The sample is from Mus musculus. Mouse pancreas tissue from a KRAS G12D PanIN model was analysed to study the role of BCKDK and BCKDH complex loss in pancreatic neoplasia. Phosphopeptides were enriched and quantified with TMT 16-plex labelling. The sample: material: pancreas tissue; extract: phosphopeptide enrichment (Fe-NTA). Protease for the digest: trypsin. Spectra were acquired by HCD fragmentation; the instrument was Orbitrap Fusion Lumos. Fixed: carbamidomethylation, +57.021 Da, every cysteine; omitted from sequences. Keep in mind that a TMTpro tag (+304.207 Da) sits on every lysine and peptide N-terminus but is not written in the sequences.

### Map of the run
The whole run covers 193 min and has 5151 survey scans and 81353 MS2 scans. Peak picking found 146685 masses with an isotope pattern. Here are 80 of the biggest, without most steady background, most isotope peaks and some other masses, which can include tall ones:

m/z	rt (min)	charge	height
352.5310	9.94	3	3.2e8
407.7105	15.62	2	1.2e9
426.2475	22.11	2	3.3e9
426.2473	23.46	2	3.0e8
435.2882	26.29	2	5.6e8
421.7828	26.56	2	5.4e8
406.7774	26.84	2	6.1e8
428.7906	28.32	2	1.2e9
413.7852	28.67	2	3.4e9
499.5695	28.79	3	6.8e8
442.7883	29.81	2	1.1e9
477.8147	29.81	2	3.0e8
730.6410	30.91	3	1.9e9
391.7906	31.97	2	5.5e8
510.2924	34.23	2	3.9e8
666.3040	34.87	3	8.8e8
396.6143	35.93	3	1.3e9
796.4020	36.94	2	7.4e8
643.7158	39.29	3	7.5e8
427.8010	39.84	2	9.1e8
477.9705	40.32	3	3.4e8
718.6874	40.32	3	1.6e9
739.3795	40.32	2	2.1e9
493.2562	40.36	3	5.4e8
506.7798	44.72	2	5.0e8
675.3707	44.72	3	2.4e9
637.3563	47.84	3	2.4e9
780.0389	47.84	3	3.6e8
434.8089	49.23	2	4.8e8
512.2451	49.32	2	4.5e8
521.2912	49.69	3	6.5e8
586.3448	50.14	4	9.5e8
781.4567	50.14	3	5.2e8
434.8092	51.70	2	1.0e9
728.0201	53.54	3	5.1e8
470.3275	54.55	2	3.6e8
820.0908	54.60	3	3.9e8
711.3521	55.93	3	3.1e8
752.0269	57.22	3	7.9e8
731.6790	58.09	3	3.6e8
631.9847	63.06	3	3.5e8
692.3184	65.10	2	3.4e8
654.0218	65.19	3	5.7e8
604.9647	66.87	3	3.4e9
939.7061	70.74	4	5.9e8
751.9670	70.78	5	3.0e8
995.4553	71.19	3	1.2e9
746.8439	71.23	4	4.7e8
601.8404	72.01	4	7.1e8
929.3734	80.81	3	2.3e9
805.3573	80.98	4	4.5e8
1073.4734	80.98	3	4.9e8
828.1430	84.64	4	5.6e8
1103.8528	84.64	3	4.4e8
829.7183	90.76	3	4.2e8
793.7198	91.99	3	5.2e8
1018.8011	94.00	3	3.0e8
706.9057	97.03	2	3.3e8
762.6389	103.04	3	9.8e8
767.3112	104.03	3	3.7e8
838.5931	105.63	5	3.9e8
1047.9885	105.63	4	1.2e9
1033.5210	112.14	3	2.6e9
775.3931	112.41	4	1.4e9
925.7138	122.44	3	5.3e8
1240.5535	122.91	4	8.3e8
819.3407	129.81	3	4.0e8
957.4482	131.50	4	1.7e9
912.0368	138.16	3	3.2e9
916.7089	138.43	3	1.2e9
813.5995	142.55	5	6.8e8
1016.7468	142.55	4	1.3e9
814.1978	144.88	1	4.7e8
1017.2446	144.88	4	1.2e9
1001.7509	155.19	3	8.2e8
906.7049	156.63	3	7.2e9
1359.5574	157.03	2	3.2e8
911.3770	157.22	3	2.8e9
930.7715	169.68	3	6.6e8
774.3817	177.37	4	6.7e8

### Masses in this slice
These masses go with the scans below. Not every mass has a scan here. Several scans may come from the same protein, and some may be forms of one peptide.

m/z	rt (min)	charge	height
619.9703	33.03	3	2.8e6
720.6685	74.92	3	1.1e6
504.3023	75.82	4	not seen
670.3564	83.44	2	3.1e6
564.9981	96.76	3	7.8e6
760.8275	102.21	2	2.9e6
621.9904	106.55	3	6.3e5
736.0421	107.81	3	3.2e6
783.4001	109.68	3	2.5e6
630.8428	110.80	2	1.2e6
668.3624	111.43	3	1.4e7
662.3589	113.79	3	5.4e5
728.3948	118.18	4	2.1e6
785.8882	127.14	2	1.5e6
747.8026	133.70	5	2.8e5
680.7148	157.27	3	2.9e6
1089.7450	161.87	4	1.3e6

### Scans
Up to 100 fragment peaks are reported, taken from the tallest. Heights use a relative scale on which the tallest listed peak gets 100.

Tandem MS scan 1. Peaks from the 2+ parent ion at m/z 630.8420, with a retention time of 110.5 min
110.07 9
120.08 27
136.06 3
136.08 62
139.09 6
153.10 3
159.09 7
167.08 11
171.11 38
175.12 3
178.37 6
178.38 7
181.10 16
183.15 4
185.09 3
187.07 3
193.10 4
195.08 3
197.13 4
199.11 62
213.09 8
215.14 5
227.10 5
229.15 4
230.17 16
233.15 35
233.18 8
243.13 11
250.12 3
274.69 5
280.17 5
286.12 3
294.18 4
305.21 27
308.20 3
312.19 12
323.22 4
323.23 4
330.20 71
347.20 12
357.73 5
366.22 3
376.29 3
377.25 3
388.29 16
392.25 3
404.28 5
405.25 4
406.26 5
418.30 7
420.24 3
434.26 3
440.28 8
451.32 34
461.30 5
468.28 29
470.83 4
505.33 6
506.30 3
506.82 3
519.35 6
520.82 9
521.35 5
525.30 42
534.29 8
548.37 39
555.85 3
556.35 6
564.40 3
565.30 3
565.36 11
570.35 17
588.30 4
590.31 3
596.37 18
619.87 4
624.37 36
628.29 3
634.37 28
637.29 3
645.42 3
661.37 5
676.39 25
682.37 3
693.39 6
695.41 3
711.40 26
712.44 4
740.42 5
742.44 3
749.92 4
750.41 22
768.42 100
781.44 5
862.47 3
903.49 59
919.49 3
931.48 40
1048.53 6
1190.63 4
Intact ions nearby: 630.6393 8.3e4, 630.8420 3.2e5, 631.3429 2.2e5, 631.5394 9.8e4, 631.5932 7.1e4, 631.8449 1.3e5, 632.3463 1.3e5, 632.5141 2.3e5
Peak identities: 136.08: Y immonium, 171.11: PT-CO internal, 181.10: PT-H2O internal, 199.11: PT internal, 215.14: y2-H2O+, 233.15: y2+, 305.21: tag ion, 312.19: y3-H2O+, 330.20: y3+, 440.28: a1+, 468.28: b1+, 525.30: b2+, 596.37: a3+, 624.37: b3+, 693.39: b4-H2O+, 711.40: b4+, 740.42: a5+, 750.41: b5-H2O+, 768.42: b5+, 903.49: a6+, 931.48: b6+
Possible sequences: {"YGVSGYPTL": "99%"}
Protein: Protein disulfide-isomerase A3 (Pdia3, P27773)

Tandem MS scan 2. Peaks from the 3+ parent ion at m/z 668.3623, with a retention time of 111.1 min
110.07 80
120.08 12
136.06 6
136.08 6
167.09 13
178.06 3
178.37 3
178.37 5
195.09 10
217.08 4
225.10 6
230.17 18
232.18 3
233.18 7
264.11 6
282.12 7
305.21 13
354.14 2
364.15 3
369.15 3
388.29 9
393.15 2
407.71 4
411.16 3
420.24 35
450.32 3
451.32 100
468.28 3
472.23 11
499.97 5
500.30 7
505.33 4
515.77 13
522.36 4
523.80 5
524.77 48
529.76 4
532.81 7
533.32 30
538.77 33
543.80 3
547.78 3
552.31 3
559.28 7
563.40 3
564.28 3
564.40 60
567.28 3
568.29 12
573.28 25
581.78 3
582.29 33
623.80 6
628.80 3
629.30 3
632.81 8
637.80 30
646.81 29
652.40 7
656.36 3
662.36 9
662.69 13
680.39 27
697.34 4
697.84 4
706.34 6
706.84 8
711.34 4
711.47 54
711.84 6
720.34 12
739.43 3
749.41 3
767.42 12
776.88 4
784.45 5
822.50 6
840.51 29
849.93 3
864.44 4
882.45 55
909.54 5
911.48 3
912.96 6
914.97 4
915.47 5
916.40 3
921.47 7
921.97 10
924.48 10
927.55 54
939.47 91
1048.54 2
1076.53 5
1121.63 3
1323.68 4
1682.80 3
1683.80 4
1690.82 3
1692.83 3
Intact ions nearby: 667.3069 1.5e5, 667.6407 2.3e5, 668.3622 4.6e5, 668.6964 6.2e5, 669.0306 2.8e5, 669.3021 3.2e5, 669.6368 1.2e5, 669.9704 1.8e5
Peak identities: 110.07: H immonium, 120.08: F immonium, 167.09: GH-CO internal, 195.09: GH internal, 217.08: SE internal, 225.10: HS internal, 264.11: GHS-H2O internal, 282.12: GHS internal, 305.21: tag ion, 354.14: HSE internal, 364.15: SEF internal, 411.16: GHSE internal, 420.24: b1+, 451.32: y1+, 505.33: a2+, 523.80: y6-H2O++, 529.76: b7-H2O++, 532.81: y6++, 533.32: b2+, 538.77: b7++, 552.31: y7-H2O++, 564.40: y2+, 573.28: b8-H2O++, 582.29: b8++, 637.80: b9-H2O++, 646.81: b9++, 652.40: a3+, 662.69: prec-NH3+++, 680.39: b3+, 711.34: b10-H2O++, 711.47: y3+, 711.84: b10-H2O++ M+1, 720.34: b10++, 739.43: a4+, 749.41: b4-H2O+, 767.42: b4+, 776.88: b11++, 822.50: y4-H2O+, 840.51: y4+, 864.44: b5-H2O+, 882.45: b5+, 909.54: y5-H2O+, 911.48: a6+, 921.47: b6-H2O+, 927.55: y5+, 939.47: b6+, 1048.54: a7+, 1076.53: b7+, 1121.63: y7+, 1323.68: y9+
Possible sequences: {"DLFSDGHSEFLK": "99%"}
Protein: Protein disulfide-isomerase A3 (Pdia3, P27773)

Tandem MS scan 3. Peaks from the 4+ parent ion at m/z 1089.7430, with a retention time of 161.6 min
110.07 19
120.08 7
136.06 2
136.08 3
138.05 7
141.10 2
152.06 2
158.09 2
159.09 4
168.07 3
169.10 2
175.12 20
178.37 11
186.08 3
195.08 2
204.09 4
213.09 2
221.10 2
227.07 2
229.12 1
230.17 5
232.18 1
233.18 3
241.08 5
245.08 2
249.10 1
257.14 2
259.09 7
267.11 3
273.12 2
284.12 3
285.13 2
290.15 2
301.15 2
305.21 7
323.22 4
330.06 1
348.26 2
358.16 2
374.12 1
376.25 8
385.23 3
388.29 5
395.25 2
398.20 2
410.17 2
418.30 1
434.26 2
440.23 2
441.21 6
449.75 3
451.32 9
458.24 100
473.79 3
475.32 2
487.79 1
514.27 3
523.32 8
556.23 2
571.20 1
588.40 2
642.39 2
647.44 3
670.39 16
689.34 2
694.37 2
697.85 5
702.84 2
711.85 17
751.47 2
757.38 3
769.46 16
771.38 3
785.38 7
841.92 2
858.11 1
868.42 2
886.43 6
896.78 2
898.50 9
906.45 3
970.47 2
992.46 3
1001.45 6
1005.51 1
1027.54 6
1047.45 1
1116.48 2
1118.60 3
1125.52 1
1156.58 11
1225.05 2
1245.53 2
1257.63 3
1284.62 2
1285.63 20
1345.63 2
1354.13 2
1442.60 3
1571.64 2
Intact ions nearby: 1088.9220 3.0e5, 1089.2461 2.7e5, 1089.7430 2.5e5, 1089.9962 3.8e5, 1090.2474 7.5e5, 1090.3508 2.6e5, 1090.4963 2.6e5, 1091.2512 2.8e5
Peak identities: 110.07: H immonium, 120.08: F immonium, 141.10: PA-CO internal, 158.09: y1-NH3+, 169.10: PA internal, 175.12: y1+, 213.09: DP internal, 227.07: DE-H2O internal, 229.12: VE internal, 241.08: EE-H2O internal, 245.08: DE internal, 249.10: EH-H2O internal, 257.14: HF-CO internal, 259.09: EE internal, 267.11: EH internal, 273.12: y2-NH3+, 284.12: ADP internal, 285.13: HF internal, 290.15: y2+, 305.21: tag ion, 348.26: a1+, 358.16: VEE internal, 376.25: b1+, 440.23: y4-H2O+, 441.21: y4-NH3+, 458.24: y4+, 523.32: b2+, 556.23: y5-NH3+, 642.39: a3+, 670.39: b3+, 702.84: b9-H2O++, 711.85: b9++, 757.38: y7+, 769.46: b4+, 785.38: b10++, 841.92: b11++, 858.11: b16+++, 868.42: y8-H2O+, 886.43: y8+, 898.50: b5+, 970.47: b13++, 1001.45: y9+, 1027.54: b6+, 1116.48: y10+, 1156.58: b7+, 1245.53: y11+, 1257.63: a8+, 1285.63: b8+, 1442.60: y14-H3PO4+, 1571.64: y15-H3PO4+
Possible sequences: {"AFFVEEEEHFLQEAEKDEGAS[Phospho]EDDELADPADR": "99%"}
Protein: E3 ubiquitin-protein ligase RNF187 (Rnf187, Q8BFX1)

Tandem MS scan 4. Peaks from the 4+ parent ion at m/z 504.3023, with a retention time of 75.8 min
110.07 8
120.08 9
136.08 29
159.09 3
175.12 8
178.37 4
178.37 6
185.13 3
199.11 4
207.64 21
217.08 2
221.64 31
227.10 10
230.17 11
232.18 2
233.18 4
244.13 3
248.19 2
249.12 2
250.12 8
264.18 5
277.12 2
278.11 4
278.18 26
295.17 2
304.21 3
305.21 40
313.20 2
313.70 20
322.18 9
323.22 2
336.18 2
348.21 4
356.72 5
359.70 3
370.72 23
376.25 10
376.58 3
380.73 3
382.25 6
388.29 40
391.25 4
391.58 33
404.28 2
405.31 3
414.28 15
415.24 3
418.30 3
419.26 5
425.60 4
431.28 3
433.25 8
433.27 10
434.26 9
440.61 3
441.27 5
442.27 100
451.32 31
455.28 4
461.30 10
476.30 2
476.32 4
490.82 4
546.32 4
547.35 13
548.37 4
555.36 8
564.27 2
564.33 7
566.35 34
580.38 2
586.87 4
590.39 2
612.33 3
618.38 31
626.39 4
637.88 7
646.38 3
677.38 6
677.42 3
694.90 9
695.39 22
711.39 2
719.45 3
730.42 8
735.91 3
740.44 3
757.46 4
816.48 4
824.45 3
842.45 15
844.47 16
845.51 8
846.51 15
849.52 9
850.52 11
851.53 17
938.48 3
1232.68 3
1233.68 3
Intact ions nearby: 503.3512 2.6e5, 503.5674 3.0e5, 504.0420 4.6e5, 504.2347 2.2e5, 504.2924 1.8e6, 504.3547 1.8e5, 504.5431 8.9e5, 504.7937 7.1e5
Peak identities: 110.07: H immonium, 120.08: F immonium, 185.13: LA internal, 221.64: b1++, 249.12: FE-CO internal, 277.12: FE internal, 278.18: b2++, 305.21: tag ion, 313.70: b3++, 370.72: b4++, 391.58: b5+++, 414.28: a1+, 440.61: b6+++, 442.27: b1+, 451.32: y1+, 555.36: b2+, 566.35: y2+, 580.38: KF internal, 586.87: b5++, 626.39: b3+, 637.88: y5++, 677.38: y3-H2O+, 694.90: y6++, 695.39: y3+, 730.42: y7++, 740.44: b4+, 824.45: y4-H2O+, 842.45: y4+
Possible sequences: {"HLANKFEDK": "99%"}
Protein: Protein disulfide-isomerase A3 (Pdia3, P27773)

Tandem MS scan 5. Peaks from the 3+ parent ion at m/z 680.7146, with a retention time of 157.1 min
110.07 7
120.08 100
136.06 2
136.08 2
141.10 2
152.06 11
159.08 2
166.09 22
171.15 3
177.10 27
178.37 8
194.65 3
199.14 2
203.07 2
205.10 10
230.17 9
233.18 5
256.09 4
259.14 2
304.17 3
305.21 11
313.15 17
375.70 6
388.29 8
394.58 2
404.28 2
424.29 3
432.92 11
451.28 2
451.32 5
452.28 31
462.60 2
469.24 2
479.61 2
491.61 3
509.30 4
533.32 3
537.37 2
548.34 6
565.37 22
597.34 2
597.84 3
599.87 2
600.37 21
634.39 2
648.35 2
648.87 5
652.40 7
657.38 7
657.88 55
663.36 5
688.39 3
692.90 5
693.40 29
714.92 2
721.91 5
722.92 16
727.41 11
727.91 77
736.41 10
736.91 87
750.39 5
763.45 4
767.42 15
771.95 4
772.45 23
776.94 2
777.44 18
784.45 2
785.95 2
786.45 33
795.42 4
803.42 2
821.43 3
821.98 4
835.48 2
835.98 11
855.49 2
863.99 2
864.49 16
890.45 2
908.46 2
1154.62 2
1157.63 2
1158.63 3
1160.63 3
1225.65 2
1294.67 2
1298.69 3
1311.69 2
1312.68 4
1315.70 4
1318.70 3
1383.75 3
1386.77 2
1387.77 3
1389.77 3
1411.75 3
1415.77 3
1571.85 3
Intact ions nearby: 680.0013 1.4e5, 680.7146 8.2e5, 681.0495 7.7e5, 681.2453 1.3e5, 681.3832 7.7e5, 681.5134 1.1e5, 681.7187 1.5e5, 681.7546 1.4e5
Peak identities: 120.08: F immonium, 159.08: AS internal, 166.09: y1+, 171.15: VV-CO internal, 177.10: GF-CO internal, 199.14: VV internal, 203.07: SD internal, 205.10: GF internal, 304.17: VGF internal, 305.21: tag ion, 313.15: y2+, 424.29: a1+, 452.28: b1+, 469.24: y4+, 537.37: a2+, 548.34: DK internal, 565.37: b2+, 600.37: b5++, 634.39: b3-H2O+, 648.87: b6-H2O++, 652.40: b3+, 657.88: b6++, 663.36: DKD internal, 693.40: b7++, 727.91: b8-H2O++, 736.91: b8++, 750.39: SDKD internal, 767.42: b4+, 777.44: b9-H2O++, 786.45: b9++, 835.98: b10++, 855.49: b11-H2O++, 864.49: b11++
Possible sequences: {"FISDKDASVVGFF": "99%"}
Protein: Protein disulfide-isomerase A3 (Pdia3, P27773)

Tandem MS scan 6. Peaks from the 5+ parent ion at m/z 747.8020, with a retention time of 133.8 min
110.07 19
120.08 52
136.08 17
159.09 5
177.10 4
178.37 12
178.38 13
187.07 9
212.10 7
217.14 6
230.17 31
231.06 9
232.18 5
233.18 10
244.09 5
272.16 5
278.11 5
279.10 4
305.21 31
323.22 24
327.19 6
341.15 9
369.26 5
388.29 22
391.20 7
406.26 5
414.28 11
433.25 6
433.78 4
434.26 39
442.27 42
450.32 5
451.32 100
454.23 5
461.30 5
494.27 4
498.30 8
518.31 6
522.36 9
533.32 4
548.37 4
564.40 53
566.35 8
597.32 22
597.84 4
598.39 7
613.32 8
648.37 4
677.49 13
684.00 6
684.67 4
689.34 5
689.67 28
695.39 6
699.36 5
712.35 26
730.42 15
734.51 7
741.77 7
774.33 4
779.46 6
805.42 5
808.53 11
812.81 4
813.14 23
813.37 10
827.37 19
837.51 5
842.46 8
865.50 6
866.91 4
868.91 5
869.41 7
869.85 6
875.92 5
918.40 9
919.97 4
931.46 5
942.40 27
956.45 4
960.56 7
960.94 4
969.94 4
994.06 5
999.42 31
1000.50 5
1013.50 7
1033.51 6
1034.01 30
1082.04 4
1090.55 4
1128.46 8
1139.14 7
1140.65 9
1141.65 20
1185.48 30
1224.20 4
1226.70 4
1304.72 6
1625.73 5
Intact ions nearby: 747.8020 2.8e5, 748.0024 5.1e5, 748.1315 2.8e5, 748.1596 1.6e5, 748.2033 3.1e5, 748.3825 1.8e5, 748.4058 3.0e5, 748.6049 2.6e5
Compared with scan 4, this peptide measures about 1720.79 Da heavier. Recurring here: that scan's y1+, y2+, y3+, y4+ and y7++. Shifted by that mass, divided by the ion's charge: that scan's b1++ to 1082.04 (b16++ here).
Peak identities: 110.07: H immonium, 120.08: F immonium, 136.08: Y immonium, 187.07: GE internal, 231.06: DD internal, 244.09: GEG internal, 272.16: GIT internal, 279.10: YD internal, 305.21: tag ion, 406.26: a1+, 434.26: b1+, 451.32: y1+, 518.31: TIFR internal, 566.35: y2+, 597.32: b2+, 695.39: y3+, 712.35: b3+, 730.42: y7++, 741.77: y13+++, 779.46: y14+++, 813.14: y15+++, 827.37: b4+, 842.46: y4+, 869.85: y17+++, 942.40: b5+, 960.56: y11++, 999.42: b6+, 1013.50: b15++, 1082.04: b16++, 1128.46: b7+, 1185.48: b8+
Possible sequences: {"EYDDN[Deamidated]GEGITIFRPLHLANKFEDK": "99%"}
Protein: Protein disulfide-isomerase A3 (Pdia3, P27773)

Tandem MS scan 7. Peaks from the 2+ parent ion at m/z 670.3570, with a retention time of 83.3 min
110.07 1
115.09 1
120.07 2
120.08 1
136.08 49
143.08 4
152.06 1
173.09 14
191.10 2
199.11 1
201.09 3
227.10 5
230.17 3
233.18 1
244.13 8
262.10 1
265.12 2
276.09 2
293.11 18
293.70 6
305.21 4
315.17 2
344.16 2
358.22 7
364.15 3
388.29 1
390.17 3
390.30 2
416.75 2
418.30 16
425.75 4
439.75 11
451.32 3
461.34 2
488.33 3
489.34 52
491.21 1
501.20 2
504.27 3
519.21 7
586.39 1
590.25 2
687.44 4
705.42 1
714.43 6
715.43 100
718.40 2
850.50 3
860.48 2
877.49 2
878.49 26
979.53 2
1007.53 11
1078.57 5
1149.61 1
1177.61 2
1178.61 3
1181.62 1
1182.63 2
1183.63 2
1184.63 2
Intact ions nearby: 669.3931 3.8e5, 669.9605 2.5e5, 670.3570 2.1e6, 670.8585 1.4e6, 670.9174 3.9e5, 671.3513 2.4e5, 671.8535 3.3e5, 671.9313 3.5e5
Peak identities: 115.09: AA-CO internal, 120.07: y1+, 136.08: Y immonium, 143.08: AA internal, 173.09: y2-H2O+, 191.10: y2+, 199.11: PE-CO internal, 201.09: EA internal, 227.10: PE internal, 244.13: y3-H2O+, 265.12: EY-CO internal, 293.11: EY internal, 305.21: tag ion, 315.17: y4-H2O+, 364.15: YEA internal, 390.17: PEY internal, 390.30: a1+, 418.30: b1+, 461.34: a2+, 489.34: b2+, 519.21: PEYE internal, 586.39: b3+, 590.25: PEYEA internal, 687.44: a4+, 715.43: b4+, 850.50: a5+, 860.48: b5-H2O+, 878.49: b5+, 1007.53: b6+, 1078.57: b7+, 1149.61: b8+
Possible sequences: {"LAPEYEAAAT": "99%"}
Protein: Protein disulfide-isomerase A3 (Pdia3, P27773)

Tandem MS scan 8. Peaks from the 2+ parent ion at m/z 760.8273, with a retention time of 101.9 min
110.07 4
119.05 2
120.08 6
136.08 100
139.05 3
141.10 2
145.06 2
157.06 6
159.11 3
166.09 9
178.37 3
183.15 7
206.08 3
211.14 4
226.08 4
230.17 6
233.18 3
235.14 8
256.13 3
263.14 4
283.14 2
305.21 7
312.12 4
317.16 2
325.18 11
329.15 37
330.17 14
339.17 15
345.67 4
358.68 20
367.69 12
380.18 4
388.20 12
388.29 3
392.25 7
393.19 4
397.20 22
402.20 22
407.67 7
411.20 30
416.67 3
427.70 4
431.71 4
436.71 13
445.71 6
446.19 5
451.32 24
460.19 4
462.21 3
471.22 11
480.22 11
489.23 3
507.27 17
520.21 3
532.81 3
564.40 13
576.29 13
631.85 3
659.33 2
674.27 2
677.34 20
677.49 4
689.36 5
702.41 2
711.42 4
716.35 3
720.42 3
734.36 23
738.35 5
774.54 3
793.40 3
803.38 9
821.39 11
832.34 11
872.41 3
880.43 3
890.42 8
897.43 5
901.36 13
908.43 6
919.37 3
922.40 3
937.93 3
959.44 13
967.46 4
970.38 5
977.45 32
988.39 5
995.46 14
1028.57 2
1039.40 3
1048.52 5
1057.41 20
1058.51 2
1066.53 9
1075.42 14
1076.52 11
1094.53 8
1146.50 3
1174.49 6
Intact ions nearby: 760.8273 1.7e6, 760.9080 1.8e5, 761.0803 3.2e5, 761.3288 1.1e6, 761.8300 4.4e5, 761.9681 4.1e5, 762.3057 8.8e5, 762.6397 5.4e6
Peak identities: 120.08: F immonium, 136.08: Y immonium, 166.09: y1+, 305.21: tag ion, 329.15: y2+, 392.25: b1+, 507.27: b2+, 576.29: b3-H3PO4+, 674.27: b3+, 677.34: b4-H3PO4+, 734.36: b5-H3PO4+, 821.39: b6-H3PO4+, 832.34: b5+, 901.36: b6-H2O+, 908.43: b7-H3PO4+, 919.37: b6+, 988.39: b7-H2O+, 995.46: b8-H3PO4+, 1075.42: b8-H2O+, 1094.53: b9-H3PO4+, 1174.49: b9-H2O+
Possible sequences: {"SDS[Phospho]TGSSSVYF": "99%"}
Protein: Regulator of microtubule dynamics protein 3 (Rmdn3, Q3UJU9)

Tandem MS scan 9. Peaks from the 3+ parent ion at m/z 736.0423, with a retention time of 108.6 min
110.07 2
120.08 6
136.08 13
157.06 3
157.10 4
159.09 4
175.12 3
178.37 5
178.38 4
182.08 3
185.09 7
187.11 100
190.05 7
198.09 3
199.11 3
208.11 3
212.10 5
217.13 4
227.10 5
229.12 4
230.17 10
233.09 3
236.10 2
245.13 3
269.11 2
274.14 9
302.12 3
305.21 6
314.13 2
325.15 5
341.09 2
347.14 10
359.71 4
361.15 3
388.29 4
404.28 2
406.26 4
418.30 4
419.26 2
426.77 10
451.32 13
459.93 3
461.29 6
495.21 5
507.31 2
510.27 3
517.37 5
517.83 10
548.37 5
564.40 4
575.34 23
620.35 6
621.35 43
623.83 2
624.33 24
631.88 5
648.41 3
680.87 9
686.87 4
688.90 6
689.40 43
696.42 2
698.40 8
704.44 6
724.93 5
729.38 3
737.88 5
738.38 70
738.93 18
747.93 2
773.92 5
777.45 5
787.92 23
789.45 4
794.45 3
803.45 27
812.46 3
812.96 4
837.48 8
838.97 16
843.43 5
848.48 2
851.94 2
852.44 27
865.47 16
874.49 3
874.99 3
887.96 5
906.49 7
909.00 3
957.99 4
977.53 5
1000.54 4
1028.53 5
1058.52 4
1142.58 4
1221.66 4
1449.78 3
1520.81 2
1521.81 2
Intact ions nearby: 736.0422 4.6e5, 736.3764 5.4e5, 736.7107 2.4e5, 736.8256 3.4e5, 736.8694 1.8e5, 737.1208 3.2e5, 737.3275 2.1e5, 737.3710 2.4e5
Peak identities: 157.10: SP-CO internal, 185.09: SP internal, 187.11: y2+, 229.12: LD internal, 274.14: y3+, 305.21: tag ion, 426.77: b2++, 461.29: b3-H3PO4++, 510.27: b3++, 517.83: b4-H3PO4++, 575.34: b5-H3PO4++, 624.33: b5++, 631.88: b6-H3PO4++, 680.87: b6++, 689.40: b7-H3PO4++, 729.38: b7-H2O++, 738.38: b7++, 738.93: b8-H3PO4++, 787.92: b8++, 803.45: b9-H3PO4++, 838.97: b10-H3PO4++, 843.43: b9-H2O++, 852.44: b9++, 874.49: b11-H3PO4++, 874.99: b11-H3PO4++ M+1, 887.96: b10++, 957.99: b12-H2O++
Possible sequences: {"KDS[Phospho]LDLDVEAASSPA": "99%"}
Protein: Regulator of microtubule dynamics protein 3 (Rmdn3, Q3UJU9)

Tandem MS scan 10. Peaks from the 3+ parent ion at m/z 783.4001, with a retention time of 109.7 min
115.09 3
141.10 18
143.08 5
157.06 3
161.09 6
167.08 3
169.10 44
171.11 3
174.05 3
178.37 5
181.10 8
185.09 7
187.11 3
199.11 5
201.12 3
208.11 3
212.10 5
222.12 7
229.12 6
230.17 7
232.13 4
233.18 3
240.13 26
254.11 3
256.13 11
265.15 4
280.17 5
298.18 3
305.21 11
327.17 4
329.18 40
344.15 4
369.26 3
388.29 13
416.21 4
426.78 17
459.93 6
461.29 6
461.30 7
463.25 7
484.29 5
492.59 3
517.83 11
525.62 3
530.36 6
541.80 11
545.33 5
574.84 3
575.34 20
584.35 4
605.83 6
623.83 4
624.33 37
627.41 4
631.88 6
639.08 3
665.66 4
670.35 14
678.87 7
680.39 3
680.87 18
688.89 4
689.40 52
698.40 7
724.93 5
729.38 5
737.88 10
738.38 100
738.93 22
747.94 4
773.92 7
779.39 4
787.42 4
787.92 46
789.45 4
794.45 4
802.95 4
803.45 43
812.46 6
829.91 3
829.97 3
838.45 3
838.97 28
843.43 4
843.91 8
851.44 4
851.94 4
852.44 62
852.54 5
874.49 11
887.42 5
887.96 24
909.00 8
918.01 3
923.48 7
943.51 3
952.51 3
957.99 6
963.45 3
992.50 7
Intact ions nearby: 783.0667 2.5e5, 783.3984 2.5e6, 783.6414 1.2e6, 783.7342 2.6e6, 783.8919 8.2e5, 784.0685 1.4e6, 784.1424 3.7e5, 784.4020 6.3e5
Against scan 9, the neutral mass is about 142.07 Da heavier. Recurring here: scan 9's b2++, b5++, b6++, b7++, b8++, b9++ and b10++. Moved by the same mass: scan 9's y2+ to 329.18 (y4+ here), y3+ to 416.21 (y5+ here).
Peak identities: 141.10: PA-CO internal, 143.08: y2-H2O+, 161.09: y2+, 167.08: SP-H2O internal, 169.10: PA internal, 185.09: SP internal, 201.12: LD-CO internal, 229.12: LD internal, 232.13: y3+, 240.13: PAA internal, 256.13: SPA internal, 305.21: tag ion, 327.17: SPAA internal, 329.18: y4+, 344.15: DLD internal, 369.26: b1++, 416.21: y5+, 426.78: b2++, 461.29: b3-H3PO4++, 517.83: b4-H3PO4++, 575.34: b5-H3PO4++, 624.33: b5++, 631.88: b6-H3PO4++, 680.87: b6++, 689.40: b7-H3PO4++, 729.38: b7-H2O++, 738.38: b7++, 738.93: b8-H3PO4++, 787.92: b8++, 803.45: b9-H3PO4++, 838.97: b10-H3PO4++, 843.43: b9-H2O++, 852.44: b9++, 852.54: b2+, 874.49: b11-H3PO4++, 887.96: b10++, 918.01: b12-H3PO4++, 923.48: b11++, 957.99: b12-H2O++
Possible sequences: {"KDS[Phospho]LDLDVEAASSPAAA": "99%"}
Protein: Regulator of microtubule dynamics protein 3 (Rmdn3, Q3UJU9)

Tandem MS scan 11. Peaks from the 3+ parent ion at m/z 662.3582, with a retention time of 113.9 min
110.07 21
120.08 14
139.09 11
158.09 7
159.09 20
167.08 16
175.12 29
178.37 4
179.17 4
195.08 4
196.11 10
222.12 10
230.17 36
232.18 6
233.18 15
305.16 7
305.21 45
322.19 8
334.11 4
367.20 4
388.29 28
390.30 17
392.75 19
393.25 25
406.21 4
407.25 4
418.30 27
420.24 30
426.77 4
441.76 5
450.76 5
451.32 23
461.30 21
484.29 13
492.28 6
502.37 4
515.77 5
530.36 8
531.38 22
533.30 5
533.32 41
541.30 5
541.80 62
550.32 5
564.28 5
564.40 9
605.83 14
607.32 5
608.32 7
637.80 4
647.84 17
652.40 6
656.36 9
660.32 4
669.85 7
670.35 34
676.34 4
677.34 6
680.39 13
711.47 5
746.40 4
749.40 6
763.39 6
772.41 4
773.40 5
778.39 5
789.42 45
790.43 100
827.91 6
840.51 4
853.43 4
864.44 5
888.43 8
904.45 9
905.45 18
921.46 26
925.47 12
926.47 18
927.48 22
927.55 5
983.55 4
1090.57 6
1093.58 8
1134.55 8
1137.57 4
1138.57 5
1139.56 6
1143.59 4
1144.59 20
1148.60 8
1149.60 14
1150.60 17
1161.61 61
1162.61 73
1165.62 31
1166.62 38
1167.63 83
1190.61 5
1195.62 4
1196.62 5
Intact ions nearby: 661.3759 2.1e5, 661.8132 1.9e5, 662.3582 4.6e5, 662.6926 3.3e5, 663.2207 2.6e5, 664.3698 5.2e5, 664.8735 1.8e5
Peak identities: 110.07: H immonium, 120.08: F immonium, 305.21: tag ion, 420.24: b1+, 451.32: y1+, 533.32: b2+, 564.28: b8-H2O++, 564.40: y2+, 637.80: b9++, 652.40: a3+, 656.36: prec-H2O+++, 680.39: b3+, 711.47: y3+, 840.51: y4+, 864.44: b5+, 921.46: b6+, 927.55: y5+
Possible sequences: {"DLFS[Dehydrated]DGHSEFLK": "35%", "DLFSD[Dehydrated]GHSEFLK": "5%", "something unlisted": "60%"}
The doubt is over which residue is modified.
Protein: Protein disulfide-isomerase A3 (Pdia3, P27773), if the peptide is right

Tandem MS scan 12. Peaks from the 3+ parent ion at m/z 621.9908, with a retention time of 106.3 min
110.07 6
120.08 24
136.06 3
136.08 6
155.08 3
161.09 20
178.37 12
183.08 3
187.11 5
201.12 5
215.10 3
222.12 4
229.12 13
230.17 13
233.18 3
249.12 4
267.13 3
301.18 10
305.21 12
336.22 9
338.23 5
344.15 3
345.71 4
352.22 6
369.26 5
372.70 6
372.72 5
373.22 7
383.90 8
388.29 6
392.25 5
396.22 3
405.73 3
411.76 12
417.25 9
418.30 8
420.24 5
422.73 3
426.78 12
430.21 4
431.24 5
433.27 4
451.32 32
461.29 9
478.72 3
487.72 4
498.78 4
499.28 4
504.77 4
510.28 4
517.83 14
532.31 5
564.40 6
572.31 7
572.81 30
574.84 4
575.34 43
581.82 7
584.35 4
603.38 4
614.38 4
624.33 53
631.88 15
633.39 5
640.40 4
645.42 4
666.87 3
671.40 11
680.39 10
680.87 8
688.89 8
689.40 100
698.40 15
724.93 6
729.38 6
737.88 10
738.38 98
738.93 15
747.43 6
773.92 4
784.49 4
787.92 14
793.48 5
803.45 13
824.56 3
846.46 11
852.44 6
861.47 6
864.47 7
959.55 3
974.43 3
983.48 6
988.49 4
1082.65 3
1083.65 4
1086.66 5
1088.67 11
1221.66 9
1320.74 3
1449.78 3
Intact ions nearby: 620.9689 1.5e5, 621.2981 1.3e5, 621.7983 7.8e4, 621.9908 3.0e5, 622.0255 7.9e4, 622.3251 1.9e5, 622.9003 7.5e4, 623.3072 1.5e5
Relative to scan 9, this peptide measures about 342.15 Da lighter. The peaks in common include scan 9's b2++, b3++, b5++, b6++, b7++, b8++ and b9++.
Peak identities: 161.09: y2+, 187.11: DV-CO internal, 201.12: LD-CO internal, 215.10: DV internal, 229.12: LD internal, 305.21: tag ion, 344.15: DLD internal, 369.26: b1++, 426.78: b2++, 461.29: b3-H3PO4++, 510.28: b3++, 517.83: b4-H3PO4++, 575.34: b5-H3PO4++, 624.33: b5++, 631.88: b6-H3PO4++, 680.87: b6++, 689.40: b7-H3PO4++, 729.38: b7-H2O++, 738.38: b7++, 738.93: b8-H3PO4++, 787.92: b8++, 803.45: b9-H3PO4++, 852.44: b9++
Possible sequences: {"KDS[Phospho]LDLDVEAA": "99%"}
Protein: Regulator of microtubule dynamics protein 3 (Rmdn3, Q3UJU9)

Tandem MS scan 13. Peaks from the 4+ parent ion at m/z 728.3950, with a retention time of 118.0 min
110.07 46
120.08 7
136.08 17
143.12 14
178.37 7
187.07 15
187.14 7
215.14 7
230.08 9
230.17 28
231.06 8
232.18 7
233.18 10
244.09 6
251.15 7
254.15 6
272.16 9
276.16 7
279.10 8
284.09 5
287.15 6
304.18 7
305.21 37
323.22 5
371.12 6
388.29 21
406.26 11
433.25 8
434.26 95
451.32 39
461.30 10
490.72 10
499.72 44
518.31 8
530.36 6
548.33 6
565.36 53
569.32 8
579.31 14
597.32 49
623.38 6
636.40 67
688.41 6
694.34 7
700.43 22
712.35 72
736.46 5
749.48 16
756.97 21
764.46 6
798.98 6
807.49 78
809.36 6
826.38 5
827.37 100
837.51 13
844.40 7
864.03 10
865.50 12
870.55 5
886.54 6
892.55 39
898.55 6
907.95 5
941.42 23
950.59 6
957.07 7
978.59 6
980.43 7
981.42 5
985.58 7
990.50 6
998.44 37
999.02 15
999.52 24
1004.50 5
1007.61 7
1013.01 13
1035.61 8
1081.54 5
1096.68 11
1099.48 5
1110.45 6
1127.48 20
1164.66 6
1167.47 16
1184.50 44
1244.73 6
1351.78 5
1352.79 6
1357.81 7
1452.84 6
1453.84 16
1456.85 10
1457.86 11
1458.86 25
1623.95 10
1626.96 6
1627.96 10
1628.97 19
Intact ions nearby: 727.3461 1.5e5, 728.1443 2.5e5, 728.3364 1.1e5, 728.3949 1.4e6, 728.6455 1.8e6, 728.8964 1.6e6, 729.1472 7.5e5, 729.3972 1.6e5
Compared with scan 6, this peptide measures about 824.42 Da lighter. The peaks in common include that scan's b1+, b2+, b3+, b4+ and y1+.
Peak identities: 110.07: H immonium, 120.08: F immonium, 136.08: Y immonium, 187.07: GE internal, 187.14: IT-CO internal, 215.14: IT internal, 230.08: DN internal, 231.06: DD internal, 244.09: GEG internal, 251.15: LH internal, 254.15: GIT-H2O internal, 272.16: GIT internal, 279.10: YD internal, 304.18: FR internal, 305.21: tag ion, 406.26: a1+, 434.26: b1+, 451.32: y1+, 518.31: TIFR internal, 548.33: y2-NH3+, 565.36: y2+, 569.32: a2+, 579.31: b2-H2O+, 597.32: b2+, 636.40: y3+, 694.34: b3-H2O+, 700.43: y9++, 712.35: b3+, 749.48: y4+, 756.97: y10++, 798.98: y11-NH3++, 807.49: y11++, 809.36: b4-H2O+, 827.37: b4+, 864.03: y12++, 886.54: y5+, 892.55: y13++, 907.95: b13++, 941.42: b5+, 957.07: y14++, 980.43: b6-H2O+, 981.42: b6-NH3+, 985.58: y15++, 998.44: b6+, 1004.50: b15-NH3++, 1013.01: b15++, 1081.54: b16++, 1096.68: y7+, 1099.48: a7+, 1110.45: b7-NH3+, 1127.48: b7+, 1167.47: b8-NH3+, 1184.50: b8+
Possible sequences: {"EYDDNGEGITIFRPLHLANK": "99%"}
Protein: Protein disulfide-isomerase A3 (Pdia3, P27773)

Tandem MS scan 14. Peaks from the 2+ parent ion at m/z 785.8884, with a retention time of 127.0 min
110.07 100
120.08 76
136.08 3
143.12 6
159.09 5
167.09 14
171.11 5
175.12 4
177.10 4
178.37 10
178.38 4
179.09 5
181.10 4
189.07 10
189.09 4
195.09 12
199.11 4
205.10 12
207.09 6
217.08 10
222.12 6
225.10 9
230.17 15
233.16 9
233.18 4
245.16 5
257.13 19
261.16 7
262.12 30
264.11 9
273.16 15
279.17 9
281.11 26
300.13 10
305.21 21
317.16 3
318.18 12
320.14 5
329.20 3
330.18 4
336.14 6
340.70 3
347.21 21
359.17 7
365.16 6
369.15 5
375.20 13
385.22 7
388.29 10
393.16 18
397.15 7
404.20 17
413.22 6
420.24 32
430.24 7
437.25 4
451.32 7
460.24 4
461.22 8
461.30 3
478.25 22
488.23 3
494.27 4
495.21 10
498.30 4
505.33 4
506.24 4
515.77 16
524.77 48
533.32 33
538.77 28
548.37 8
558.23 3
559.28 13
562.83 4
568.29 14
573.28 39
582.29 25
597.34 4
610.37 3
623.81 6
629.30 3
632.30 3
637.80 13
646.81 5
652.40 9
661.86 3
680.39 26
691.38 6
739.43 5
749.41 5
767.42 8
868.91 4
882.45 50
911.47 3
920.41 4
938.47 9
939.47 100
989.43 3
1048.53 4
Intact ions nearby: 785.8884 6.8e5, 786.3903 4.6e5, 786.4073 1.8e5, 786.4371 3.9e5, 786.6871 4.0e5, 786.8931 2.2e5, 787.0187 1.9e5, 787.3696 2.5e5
Relative to scan 2, this peptide measures about 432.30 Da lighter. Recurring here: scan 2's b2+, b3+, b4+, b5+, b6+, b7++, b8++ and b9++. Shifted by that mass: scan 2's y3+ to 279.17 (y2+ here).
Peak identities: 110.07: H immonium, 120.08: F immonium, 167.09: GH-CO internal, 189.09: SE-CO internal, 195.09: GH internal, 207.09: HS-H2O internal, 217.08: SE internal, 225.10: HS internal, 261.16: y2-H2O+, 279.17: y2+, 305.21: tag ion, 397.15: SDGH internal, 420.24: b1+, 505.33: a2+, 533.32: b2+, 538.77: b7++, 573.28: b8-H2O++, 582.29: b8++, 632.30: y5+, 637.80: b9-H2O++, 646.81: b9++, 652.40: a3+, 680.39: b3+, 739.43: a4+, 749.41: b4-H2O+, 767.42: b4+, 882.45: b5+, 911.47: a6+, 939.47: b6+
Possible sequences: {"DLFSDGHSEFL": "99%"}
Protein: Protein disulfide-isomerase A3 (Pdia3, P27773)

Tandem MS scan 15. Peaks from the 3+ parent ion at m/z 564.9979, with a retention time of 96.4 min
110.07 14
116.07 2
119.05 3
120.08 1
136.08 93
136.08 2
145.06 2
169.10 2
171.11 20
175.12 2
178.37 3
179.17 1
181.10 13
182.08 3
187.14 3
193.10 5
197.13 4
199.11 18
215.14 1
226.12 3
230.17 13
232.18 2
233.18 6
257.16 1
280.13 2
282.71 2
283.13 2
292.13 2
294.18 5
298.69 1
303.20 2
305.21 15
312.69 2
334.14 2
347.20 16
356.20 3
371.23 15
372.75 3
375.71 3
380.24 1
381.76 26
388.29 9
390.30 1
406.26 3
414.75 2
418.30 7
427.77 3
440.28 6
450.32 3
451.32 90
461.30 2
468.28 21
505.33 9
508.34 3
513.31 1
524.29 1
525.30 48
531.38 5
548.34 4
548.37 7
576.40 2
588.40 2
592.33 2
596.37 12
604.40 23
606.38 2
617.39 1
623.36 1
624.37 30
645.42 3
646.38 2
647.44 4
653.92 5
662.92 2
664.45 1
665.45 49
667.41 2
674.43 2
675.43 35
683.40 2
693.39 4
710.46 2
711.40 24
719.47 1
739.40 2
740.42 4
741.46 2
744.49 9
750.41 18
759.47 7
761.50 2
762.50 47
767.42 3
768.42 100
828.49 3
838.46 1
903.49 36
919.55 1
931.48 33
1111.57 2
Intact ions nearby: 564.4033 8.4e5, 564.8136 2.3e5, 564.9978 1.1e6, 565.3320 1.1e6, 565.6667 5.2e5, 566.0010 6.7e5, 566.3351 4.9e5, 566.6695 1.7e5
Compared with scan 1, the neutral mass is about 432.30 Da heavier. The peaks in common include that scan's b1+, b2+, b3+, b4+, b5+ and b6+. Moved by the same mass: scan 1's y2+ to 665.45 (y3+ here), y3+ to 762.50 (y4+ here).
Peak identities: 136.08: Y immonium, 145.06: SG internal, 171.11: PT-CO internal, 181.10: PT-H2O internal, 187.14: TL-CO internal, 197.13: TL-H2O internal, 199.11: PT internal, 215.14: TL internal, 282.71: y2++, 305.21: tag ion, 372.75: y4-H2O++, 381.76: y4++, 440.28: a1+, 451.32: y1+, 468.28: b1+, 525.30: b2+, 596.37: a3+, 624.37: b3+, 647.44: y3-H2O+, 665.45: y3+, 683.40: a4+, 693.39: b4-H2O+, 711.40: b4+, 740.42: a5+, 744.49: y4-H2O+, 750.41: b5-H2O+, 762.50: y4+, 768.42: b5+, 903.49: a6+, 931.48: b6+, 1111.57: b8-H2O+
Possible sequences: {"YGVSGYPTLK": "99%"}
Protein: Protein disulfide-isomerase A3 (Pdia3, P27773)

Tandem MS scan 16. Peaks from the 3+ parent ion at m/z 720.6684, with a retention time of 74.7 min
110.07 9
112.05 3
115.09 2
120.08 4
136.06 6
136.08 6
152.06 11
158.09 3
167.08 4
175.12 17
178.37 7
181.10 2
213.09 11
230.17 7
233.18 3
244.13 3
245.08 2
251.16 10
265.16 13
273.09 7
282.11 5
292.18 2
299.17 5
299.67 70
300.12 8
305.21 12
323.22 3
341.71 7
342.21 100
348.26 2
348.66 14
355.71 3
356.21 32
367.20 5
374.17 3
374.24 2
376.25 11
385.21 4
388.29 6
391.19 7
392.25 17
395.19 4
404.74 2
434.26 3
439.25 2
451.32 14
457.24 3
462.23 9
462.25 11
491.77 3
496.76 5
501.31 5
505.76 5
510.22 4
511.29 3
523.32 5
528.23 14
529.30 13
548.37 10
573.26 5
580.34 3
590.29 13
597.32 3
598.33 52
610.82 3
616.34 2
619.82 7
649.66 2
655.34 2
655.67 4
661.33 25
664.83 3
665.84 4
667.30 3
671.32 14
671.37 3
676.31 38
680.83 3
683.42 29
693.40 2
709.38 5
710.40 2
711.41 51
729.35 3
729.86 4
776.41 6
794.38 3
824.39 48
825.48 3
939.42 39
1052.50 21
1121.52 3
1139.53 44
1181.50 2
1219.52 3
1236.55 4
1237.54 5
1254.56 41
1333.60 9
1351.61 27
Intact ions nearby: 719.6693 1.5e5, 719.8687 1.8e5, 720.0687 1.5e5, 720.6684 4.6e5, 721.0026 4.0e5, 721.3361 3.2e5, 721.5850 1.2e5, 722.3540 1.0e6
Peak identities: 110.07: H immonium, 136.08: Y immonium, 158.09: y1-NH3+, 175.12: y1+, 265.16: b2++, 299.67: b3-H3PO4++, 305.21: tag ion, 348.66: b3++, 356.21: b4-H3PO4++, 374.17: y3-NH3+, 391.19: y3+, 392.25: b1+, 404.74: b5-H3PO4++, 462.23: y4+, 501.31: a2+, 511.29: b2-H2O+, 529.30: b2+, 573.26: y5-NH3+, 590.29: y5+, 598.33: b3-H3PO4+, 661.33: y6+, 667.30: y12-NH3++, 711.41: b4-H3PO4+, 824.39: y7+, 939.42: y8+, 1052.50: y9+, 1121.52: y10-H2O+, 1139.53: y10+, 1236.55: y11-NH3+, 1333.60: y12-NH3+
Possible sequences: {"SHS[Phospho]LPNSLDYAQASER as its M+1 isotope": "60%", "SHSLPN[Deamidated]S[Phospho]LDYAQASER": "30%"}
Protein: Regulator of microtubule dynamics protein 3 (Rmdn3, Q3UJU9)

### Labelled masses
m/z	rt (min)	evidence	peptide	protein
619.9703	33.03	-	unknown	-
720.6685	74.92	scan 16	SHS[Phospho]LPNSLDYAQASER as its M+1 isotope (modification uncertain)	Rmdn3
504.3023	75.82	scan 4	HLANKFEDK	Pdia3
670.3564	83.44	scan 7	LAPEYEAAAT	Pdia3
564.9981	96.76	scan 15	YGVSGYPTLK	Pdia3
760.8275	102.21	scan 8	SDS[Phospho]TGSSSVYF	Rmdn3
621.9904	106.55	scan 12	KDS[Phospho]LDLDVEAA	Rmdn3
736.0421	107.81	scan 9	KDS[Phospho]LDLDVEAASSPA	Rmdn3
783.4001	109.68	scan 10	KDS[Phospho]LDLDVEAASSPAAA	Rmdn3
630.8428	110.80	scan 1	YGVSGYPTL	Pdia3
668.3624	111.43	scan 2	DLFSDGHSEFLK	Pdia3
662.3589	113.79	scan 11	DLFS[Dehydrated]DGHSEFLK (only a guess)	Pdia3, if the peptide is right
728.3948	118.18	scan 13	EYDDNGEGITIFRPLHLANK	Pdia3
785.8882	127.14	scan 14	DLFSDGHSEFL	Pdia3
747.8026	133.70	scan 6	EYDDN[Deamidated]GEGITIFRPLHLANKFEDK	Pdia3
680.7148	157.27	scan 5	FISDKDASVVGFF	Pdia3
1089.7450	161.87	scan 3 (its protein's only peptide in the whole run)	AFFVEEEEHFLQEAEKDEGAS[Phospho]EDDELADPADR	Rnf187 (rests on one peptide)

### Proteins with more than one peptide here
- Scans 1, 2, 4, 5, 6, 7, 13, 14 and 15: 9 peptides of Protein disulfide-isomerase A3 (Pdia3, P27773). These scans cover residues 63-72, 95-104, 148-160, 162-173 and 195-218 of its 505 residues. Scan 11 may belong here too.
- Scans 8, 9, 10, 12 and 16: 5 peptides of Regulator of microtubule dynamics protein 3 (Rmdn3, Q3UJU9). These scans cover residues 44-59, 149-159 and 210-226 of its 470 residues.